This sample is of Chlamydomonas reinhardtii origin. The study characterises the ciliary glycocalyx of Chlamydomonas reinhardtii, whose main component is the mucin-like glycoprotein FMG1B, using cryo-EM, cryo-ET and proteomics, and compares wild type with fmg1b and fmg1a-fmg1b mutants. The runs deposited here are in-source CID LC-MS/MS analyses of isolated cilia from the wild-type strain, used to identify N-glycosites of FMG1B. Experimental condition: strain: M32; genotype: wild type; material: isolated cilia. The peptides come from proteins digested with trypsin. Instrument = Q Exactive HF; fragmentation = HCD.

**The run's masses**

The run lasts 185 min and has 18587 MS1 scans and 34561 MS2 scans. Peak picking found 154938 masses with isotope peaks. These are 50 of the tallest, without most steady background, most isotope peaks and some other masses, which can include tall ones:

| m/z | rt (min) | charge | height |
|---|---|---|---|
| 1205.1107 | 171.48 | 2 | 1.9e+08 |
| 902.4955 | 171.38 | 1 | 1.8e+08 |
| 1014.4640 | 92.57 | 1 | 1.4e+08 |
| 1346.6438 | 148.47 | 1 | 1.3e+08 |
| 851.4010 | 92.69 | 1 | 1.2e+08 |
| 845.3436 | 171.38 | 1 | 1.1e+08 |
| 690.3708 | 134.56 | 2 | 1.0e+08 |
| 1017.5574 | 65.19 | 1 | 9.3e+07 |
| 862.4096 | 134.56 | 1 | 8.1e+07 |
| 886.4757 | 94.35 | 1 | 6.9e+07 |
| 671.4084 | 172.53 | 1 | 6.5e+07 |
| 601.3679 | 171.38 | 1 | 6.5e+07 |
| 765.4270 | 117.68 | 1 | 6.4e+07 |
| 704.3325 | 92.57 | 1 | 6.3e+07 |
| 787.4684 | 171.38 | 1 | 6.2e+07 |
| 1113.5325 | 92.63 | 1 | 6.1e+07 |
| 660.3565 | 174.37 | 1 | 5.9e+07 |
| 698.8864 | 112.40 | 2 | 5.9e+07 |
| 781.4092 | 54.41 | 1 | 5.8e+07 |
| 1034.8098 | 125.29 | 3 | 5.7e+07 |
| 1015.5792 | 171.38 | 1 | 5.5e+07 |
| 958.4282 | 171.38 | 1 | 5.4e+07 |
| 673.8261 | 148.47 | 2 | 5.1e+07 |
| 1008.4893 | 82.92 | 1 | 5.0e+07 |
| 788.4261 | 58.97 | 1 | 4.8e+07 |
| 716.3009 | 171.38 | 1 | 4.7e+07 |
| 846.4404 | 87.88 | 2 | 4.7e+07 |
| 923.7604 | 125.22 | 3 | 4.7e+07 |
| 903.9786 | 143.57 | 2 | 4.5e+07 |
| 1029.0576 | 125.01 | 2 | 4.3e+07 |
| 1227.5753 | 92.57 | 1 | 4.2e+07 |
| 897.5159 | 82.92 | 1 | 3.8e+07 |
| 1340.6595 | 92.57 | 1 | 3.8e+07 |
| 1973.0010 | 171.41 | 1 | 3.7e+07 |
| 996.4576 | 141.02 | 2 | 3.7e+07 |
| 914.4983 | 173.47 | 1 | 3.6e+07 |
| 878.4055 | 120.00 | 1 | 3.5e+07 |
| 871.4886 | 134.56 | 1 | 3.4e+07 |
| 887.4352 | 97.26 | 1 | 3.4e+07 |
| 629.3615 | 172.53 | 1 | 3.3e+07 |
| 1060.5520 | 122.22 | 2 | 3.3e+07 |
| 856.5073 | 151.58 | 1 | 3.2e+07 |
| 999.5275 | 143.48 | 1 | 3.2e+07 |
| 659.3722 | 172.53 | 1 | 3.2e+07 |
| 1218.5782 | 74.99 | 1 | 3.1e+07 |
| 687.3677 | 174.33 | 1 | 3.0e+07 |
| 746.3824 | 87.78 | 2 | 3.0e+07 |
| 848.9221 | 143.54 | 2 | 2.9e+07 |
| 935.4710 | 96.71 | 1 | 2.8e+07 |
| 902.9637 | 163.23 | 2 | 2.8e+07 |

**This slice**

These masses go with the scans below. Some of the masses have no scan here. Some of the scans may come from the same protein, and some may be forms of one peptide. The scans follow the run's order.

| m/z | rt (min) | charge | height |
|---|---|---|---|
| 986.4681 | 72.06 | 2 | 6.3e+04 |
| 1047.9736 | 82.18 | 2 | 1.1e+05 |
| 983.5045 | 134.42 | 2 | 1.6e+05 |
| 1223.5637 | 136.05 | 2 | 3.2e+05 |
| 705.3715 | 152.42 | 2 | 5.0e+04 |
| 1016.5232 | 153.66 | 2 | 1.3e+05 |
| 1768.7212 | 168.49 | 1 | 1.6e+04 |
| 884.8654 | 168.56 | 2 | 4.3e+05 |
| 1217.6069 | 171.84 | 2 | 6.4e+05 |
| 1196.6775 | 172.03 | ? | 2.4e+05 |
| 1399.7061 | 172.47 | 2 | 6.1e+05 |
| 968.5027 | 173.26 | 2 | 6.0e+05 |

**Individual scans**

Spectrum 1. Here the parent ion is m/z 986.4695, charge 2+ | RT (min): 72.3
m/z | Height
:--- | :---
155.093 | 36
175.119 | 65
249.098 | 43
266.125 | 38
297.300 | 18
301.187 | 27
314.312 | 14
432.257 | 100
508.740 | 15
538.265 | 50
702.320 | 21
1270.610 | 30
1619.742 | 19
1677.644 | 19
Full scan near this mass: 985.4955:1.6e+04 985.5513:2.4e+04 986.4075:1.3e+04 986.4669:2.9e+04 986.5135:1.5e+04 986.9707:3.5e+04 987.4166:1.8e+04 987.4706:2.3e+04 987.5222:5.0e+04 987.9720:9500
ID: HQSTTFGVAGGGGGGGPDGLSR
Probability: 60%
Source protein: Flagellar associated protein (CHLRE_12g497450v5, A0A2K3D3H6), if the peptide is right
Matched peaks: 175.12 y1, 249.10 b2-NH3, 266.13 b2, 432.26 y4, 702.32 b6, 1270.61 y16

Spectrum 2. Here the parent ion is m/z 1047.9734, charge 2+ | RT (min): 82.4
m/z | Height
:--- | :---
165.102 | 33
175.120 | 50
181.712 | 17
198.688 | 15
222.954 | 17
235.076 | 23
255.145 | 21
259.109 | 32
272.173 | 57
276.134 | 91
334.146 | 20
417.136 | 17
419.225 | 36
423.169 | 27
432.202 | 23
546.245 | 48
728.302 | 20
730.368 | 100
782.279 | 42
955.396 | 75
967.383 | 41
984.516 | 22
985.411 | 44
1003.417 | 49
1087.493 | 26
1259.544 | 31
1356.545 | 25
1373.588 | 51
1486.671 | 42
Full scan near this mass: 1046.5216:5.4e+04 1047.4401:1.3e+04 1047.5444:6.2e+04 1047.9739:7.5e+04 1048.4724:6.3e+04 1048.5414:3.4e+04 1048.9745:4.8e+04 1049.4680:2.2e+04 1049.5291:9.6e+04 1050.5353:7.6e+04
ID: FQM(ox)SVINGDQNDAINC(cam)PR
Probability: 99%
Source protein: Cell wall glycoprotein GP2 (gp2, A1KR25)
Matched peaks: 175.12 y1, 235.08 internal M(ox)S, 255.15 y2-NH3, 259.11 b2-NH3, 272.17 y2, 276.13 b2, 334.15 internal M(ox)SV, 423.17 b3, 432.20 y3, 546.25 y4, 730.37 y6, 1087.49 y9, 1259.54 y11, 1373.59 y12, 1486.67 y13

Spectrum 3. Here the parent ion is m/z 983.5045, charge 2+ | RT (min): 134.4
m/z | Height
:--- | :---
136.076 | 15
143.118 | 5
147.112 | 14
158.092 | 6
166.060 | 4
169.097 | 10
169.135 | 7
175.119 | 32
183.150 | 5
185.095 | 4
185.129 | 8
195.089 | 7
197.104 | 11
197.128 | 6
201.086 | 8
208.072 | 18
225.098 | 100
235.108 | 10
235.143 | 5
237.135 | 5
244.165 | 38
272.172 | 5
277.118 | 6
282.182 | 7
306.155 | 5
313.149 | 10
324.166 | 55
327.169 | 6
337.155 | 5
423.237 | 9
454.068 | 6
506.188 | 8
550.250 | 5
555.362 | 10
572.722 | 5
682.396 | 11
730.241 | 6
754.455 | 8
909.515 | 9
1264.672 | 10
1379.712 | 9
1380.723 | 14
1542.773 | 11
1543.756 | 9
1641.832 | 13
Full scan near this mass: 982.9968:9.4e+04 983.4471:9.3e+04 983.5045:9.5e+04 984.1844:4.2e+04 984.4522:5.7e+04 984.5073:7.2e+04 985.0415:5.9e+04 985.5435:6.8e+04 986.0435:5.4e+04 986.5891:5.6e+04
ID: SHVVYDNTYMSLPALVR as its M+1 isotope
Probability: 90%
Source protein: VWFA domain-containing protein (CHLRE_09g401900v5, A0A2K3DCR6)
Matched peaks: 136.08 imm Y, 158.09 y1-NH3, 169.10 internal PA, 175.12 y1, 185.13 internal AL, 197.10 a2, 225.10 b2, 237.14 internal HV, 282.18 internal LPA, 306.16 b3-H2O, 324.17 b3, 423.24 b4, 555.36 y5, 1264.67 y11, 1542.77 y13, 1641.83 y14

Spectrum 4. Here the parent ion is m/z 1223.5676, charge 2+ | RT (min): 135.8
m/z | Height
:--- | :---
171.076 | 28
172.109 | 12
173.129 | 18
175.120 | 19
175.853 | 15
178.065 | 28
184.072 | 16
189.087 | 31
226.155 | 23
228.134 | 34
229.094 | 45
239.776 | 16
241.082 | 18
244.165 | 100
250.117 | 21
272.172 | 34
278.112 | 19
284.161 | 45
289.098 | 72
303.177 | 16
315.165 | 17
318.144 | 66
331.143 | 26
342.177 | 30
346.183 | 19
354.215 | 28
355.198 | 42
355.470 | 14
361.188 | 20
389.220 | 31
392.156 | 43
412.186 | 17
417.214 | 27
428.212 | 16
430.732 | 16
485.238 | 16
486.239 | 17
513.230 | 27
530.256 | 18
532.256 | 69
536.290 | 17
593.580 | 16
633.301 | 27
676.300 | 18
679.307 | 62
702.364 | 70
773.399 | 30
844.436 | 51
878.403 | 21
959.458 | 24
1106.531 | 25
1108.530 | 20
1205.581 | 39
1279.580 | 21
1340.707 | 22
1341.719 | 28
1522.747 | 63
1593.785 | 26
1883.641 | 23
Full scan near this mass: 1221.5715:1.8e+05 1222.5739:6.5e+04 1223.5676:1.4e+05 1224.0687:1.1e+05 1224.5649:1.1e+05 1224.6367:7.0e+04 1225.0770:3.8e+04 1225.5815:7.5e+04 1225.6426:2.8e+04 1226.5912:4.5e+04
ID: TSLNNYC(cam)APGYVFDAAGIC(cam)QPK
Probability: 99%
Source protein: Cell wall glycoprotein GP2 (gp2, A1KR25)
Matched peaks: 171.08 b2-H2O, 189.09 b2, 226.16 y2-H2O, 244.17 y2, 284.16 b3-H2O, 315.17 internal SLN, 318.14 internal PGY, 331.14 internal GIC(cam), 342.18 internal LNN, 354.22 y3-H2O, 355.20 y3-NH3, 392.16 internal NNY, 417.21 internal PGYV, 513.23 b5-NH3, 530.26 b5, 532.26 y4, 676.30 b6-NH3, 679.31 internal PGYVFD, 702.36 y6, 773.40 y7, 844.44 y8, 959.46 y9, 1106.53 y10, 1205.58 y11, 1522.75 y14, 1593.79 y15

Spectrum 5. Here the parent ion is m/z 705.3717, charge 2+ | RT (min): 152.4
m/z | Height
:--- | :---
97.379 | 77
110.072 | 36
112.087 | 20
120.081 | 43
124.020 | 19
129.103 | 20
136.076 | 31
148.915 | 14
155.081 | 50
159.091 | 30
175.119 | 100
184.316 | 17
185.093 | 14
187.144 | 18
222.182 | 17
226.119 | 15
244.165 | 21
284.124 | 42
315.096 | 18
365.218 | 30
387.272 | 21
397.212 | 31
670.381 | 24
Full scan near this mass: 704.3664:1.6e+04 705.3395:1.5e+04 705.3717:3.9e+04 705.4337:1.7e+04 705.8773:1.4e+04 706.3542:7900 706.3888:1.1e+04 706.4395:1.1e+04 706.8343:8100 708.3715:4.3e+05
ID: PGELDEVPADIVR
Probability: 99%
Source protein: Protein kinase domain-containing protein (CHLRE_12g511850v5, A0A2K3D2I5)
Matched peaks: 112.09 imm R-NH3, 155.08 b2, 175.12 y1, 284.12 b3, 387.27 y3, 397.21 b4, 670.38 y6

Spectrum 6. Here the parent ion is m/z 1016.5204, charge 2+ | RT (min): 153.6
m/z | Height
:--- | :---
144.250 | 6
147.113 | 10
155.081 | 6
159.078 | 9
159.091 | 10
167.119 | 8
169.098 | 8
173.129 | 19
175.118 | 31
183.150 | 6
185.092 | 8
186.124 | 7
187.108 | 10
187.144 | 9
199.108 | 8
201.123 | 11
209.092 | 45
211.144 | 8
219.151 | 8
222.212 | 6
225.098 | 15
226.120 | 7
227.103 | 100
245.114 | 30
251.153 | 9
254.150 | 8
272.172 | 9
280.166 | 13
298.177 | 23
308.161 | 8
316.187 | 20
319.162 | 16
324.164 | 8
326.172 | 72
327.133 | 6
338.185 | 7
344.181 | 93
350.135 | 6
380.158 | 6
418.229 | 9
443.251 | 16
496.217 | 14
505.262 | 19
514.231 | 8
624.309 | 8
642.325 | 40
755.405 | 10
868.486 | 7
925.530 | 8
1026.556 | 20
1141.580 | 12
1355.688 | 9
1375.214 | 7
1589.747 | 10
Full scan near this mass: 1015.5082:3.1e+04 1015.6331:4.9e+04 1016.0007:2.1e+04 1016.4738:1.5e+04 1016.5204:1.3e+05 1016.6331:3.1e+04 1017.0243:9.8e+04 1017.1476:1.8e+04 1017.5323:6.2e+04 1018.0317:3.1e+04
ID: (ac)-TTVVSFDVDGTLIHSVGDK
Probability: 99%
Source protein: Halo-acid dehalogenase-like hydrolase (HDH1, Q4KX33)
Matched peaks: 147.11 y1, 159.08 internal GT, 169.10 internal VS-H2O, 173.13 internal TV-CO, 187.11 internal VS, 201.12 internal TV, 225.10 internal HS, 227.10 b2-H2O, 245.11 b2, 316.19 a3, 319.16 y3, 324.16 internal HSV, 326.17 b3-H2O, 338.19 internal IHS, 344.18 b3, 350.14 internal SFD, 418.23 y4, 443.25 b4, 505.26 y5, 624.31 y6-H2O, 642.33 y6, 755.41 y7, 868.49 y8, 1026.56 y10, 1141.58 y11, 1355.69 y13

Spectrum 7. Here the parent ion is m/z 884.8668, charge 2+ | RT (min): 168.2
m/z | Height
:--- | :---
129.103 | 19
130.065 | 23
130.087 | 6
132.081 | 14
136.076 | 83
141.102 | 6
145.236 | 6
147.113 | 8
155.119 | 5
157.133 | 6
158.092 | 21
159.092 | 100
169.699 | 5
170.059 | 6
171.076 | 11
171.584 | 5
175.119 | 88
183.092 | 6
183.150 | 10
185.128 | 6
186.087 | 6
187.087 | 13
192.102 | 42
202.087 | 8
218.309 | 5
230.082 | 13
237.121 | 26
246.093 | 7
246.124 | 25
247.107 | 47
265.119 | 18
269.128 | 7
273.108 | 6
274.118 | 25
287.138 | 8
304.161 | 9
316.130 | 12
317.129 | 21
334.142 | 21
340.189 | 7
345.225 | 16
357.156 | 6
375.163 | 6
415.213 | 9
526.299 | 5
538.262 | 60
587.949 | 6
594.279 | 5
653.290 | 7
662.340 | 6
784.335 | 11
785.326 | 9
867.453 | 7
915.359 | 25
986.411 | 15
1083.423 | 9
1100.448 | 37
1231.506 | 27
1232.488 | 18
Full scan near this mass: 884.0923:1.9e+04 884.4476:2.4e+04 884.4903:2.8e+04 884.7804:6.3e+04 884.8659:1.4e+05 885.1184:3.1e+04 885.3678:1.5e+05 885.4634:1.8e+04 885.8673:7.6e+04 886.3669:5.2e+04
ID: YTSWMNAMMDSFER
Probability: 99%
Source protein: Cell wall glycoprotein GP2 (gp2, A1KR25)
Matched peaks: 136.08 imm Y, 158.09 y1-NH3, 159.09 imm W, 175.12 y1, 186.09 internal NA, 237.12 a2, 246.09 internal MN, 246.12 internal SW-CO, 247.11 b2-H2O, 265.12 b2, 274.12 internal SW, 287.14 y2-NH3, 304.16 y2, 317.13 internal MNA, 334.14 b3-H2O, 538.26 y4, 653.29 y5, 784.34 y6, 915.36 y7, 986.41 y8, 1083.42 y9-NH3, 1100.45 y9, 1231.51 y10

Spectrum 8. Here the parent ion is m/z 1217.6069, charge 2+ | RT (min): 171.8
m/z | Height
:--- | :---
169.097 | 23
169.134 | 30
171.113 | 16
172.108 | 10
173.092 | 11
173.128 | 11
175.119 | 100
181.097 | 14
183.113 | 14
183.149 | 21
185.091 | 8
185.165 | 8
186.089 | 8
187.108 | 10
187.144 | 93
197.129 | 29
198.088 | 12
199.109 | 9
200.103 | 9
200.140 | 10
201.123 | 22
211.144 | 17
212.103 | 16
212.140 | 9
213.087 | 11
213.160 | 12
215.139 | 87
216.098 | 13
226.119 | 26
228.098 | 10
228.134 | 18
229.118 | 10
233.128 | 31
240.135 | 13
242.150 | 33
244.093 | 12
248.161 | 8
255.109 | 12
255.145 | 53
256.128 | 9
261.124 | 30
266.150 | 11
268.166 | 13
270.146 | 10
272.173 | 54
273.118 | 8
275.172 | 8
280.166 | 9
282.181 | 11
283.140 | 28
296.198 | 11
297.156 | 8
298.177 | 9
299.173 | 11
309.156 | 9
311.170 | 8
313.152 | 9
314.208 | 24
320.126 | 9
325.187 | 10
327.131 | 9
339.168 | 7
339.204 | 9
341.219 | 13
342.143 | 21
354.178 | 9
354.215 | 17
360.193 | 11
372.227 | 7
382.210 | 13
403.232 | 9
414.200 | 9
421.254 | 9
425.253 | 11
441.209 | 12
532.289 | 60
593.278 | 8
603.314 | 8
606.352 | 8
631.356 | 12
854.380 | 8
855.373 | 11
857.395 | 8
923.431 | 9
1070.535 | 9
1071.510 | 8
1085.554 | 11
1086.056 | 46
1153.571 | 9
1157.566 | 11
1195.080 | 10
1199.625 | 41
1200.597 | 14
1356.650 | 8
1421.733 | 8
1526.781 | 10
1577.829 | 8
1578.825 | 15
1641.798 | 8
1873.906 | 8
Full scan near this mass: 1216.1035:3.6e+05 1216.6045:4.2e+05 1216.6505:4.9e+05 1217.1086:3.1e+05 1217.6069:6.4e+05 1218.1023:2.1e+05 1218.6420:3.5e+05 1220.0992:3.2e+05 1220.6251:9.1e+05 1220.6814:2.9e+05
ID: VAAQQSAHDAVMDFILSGGDFVR
Probability: 45%
Lower-ranked matches: INLAQRPPSSVASFAMSDMSAPR as its M+1 isotope [5%]
Source protein: Cell wall glycoprotein GP2 (gp2, A1KR25), if the peptide is right
Matched peaks under the best match: 171.11 b2, 175.12 y1, 242.15 b3, 421.25 y3, 1356.65 y12, 1526.78 y14, 1641.80 y15

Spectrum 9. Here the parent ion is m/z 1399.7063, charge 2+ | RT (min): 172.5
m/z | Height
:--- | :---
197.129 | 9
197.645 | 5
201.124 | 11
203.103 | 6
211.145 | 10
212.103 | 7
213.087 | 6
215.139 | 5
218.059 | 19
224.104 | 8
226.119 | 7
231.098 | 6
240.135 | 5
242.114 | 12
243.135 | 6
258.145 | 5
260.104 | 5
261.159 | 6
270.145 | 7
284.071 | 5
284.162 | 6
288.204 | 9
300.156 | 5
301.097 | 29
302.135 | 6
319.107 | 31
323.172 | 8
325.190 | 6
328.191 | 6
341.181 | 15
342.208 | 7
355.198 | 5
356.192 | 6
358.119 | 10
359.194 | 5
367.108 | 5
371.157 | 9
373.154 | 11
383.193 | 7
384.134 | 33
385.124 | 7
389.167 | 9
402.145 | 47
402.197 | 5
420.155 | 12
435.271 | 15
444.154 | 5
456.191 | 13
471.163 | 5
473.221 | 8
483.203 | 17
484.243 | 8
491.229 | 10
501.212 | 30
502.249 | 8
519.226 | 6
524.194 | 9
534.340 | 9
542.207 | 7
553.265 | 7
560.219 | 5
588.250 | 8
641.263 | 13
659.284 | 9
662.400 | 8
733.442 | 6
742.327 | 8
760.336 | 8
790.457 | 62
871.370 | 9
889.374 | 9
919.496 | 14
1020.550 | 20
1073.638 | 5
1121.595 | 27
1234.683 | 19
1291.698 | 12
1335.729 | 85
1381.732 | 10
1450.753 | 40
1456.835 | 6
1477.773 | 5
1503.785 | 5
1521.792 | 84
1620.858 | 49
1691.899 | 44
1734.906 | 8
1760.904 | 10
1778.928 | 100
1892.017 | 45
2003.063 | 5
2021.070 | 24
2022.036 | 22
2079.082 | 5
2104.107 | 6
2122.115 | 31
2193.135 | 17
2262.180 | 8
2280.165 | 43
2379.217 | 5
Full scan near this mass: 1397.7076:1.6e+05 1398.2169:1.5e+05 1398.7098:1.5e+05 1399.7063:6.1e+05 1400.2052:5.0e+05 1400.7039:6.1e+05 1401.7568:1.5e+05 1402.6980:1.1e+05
ID: C(cam)GTTVSATEISAVADTLTTEGAQVFLR
Probability: 99%
Source protein: Cell wall glycoprotein GP2 (gp2, A1KR25)
Matched peaks: 197.13 internal TL-H2O, 201.12 internal TV, 203.10 internal TT, 213.09 internal TE-H2O, 215.14 internal TL, 218.06 b2, 231.10 internal TE, 240.14 internal VSA-H2O, 243.14 internal EI, 258.15 internal VSA, 261.16 internal FL, 288.20 y2, 301.10 b3-H2O, 302.14 internal ATE, 319.11 b3, 356.19 internal GAQV, 359.19 internal GTTV, 389.17 internal SATE, 402.15 b4-H2O, 420.16 b4, 435.27 y3, 491.23 a5, 501.21 b5-H2O, 519.23 b5, 534.34 y4, 588.25 b6-H2O, 659.28 b7-H2O, 662.40 y5, 733.44 y6, 760.34 b8-H2O, 790.46 y7, 889.37 b9-H2O, 919.50 y8, 1020.55 y9, 1121.60 y10, 1234.68 y11, 1335.73 y12, 1450.75 y13, 1503.79 y14-H2O, 1521.79 y14, 1620.86 y15, 1691.90 y16, 1760.90 y17-H2O, 1778.93 y17, 1892.02 y18, 2003.06 y19-H2O, 2021.07 y19, 2104.11 y20-H2O, 2122.12 y20, 2193.14 y21, 2262.18 y22-H2O, 2280.17 y22

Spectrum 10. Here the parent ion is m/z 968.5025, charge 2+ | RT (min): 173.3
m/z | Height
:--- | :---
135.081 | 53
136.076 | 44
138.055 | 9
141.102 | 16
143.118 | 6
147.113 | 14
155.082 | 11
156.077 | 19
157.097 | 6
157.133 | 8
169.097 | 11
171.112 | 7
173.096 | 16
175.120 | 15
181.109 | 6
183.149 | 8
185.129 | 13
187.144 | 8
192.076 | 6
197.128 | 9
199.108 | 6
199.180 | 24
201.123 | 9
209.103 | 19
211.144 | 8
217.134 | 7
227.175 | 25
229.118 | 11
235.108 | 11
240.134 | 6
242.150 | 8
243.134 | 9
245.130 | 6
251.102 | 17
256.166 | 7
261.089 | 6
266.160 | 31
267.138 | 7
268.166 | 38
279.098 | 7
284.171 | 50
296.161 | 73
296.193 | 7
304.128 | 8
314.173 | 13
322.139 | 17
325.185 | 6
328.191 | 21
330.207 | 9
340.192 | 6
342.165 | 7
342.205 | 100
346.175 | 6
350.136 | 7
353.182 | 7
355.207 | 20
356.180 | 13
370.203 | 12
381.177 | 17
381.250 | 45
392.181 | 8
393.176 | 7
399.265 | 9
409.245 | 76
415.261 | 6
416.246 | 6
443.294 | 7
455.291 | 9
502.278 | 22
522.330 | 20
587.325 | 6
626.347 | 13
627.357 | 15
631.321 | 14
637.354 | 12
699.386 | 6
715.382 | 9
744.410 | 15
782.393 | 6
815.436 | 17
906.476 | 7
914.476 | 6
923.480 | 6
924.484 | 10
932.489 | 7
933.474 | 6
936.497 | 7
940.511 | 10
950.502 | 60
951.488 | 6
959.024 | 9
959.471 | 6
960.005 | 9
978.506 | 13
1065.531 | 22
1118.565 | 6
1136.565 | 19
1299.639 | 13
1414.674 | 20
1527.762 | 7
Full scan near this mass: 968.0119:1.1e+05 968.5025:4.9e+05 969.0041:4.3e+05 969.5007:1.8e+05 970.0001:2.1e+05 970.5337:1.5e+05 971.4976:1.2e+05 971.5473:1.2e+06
ID: (pyro)-QAILLDYASYALEFAHK
Probability: 99%
Source protein: Central apparatus associated protein C1a-32 (CHLRE_09g389282v5, Q45QX5)
Matched peaks: 136.08 imm Y, 147.11 y1, 155.08 a2, 266.16 y2-H2O, 268.17 a3, 284.17 y2, 296.16 b3, 304.13 internal YAS-H2O, 314.17 internal ALE, 322.14 internal YAS, 342.21 internal LLD, 350.14 internal DYA, 355.21 y3, 381.25 a4, 392.18 internal LDY, 393.18 internal ASYA, 409.25 b4, 455.29 internal ILLD, 502.28 y4, 522.33 b5, 631.32 y5, 637.35 b6, 744.41 y6, 815.44 y7, 978.51 y8, 1065.53 y9, 1118.57 y10-H2O, 1136.57 y10, 1299.64 y11, 1414.67 y12, 1527.76 y13

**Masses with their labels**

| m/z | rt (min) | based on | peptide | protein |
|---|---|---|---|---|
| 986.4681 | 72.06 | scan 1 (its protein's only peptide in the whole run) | HQSTTFGVAGGGGGGGPDGLSR (uncertain) | Flagellar associated protein (A0A2K3D3H6), if the peptide is right (rests on one peptide) |
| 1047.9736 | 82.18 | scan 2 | FQM(ox)SVINGDQNDAINC(cam)PR | gp2 |
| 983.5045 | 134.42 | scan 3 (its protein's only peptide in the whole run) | SHVVYDNTYMSLPALVR as its M+1 isotope | VWFA domain-containing protein (A0A2K3DCR6) (rests on one peptide) |
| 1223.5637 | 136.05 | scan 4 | TSLNNYC(cam)APGYVFDAAGIC(cam)QPK | gp2 |
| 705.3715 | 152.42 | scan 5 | PGELDEVPADIVR | Protein kinase domain-containing protein (A0A2K3D2I5) |
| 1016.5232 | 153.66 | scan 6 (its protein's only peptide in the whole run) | (ac)-TTVVSFDVDGTLIHSVGDK | HDH1 (rests on one peptide) |
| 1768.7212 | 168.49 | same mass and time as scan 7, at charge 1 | YTSWMNAMMDSFER | gp2 |
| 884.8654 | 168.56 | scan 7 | YTSWMNAMMDSFER | gp2 |
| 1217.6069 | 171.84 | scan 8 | VAAQQSAHDAVMDFILSGGDFVR (only a guess) | gp2, if the peptide is right |
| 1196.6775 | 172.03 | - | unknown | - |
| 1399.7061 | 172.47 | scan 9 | C(cam)GTTVSATEISAVADTLTTEGAQVFLR | gp2 |
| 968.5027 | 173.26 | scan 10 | (pyro)-QAILLDYASYALEFAHK | Central apparatus associated protein C1a-32 (Q45QX5) |

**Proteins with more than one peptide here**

- Scans 2, 4, 7 and 9: 4 peptides of Cell wall glycoprotein GP2 (gp2, A1KR25). These scans cover residues 178-199, 673-699 and 823-854 of its 1226 residues. Scan 8 may belong here too.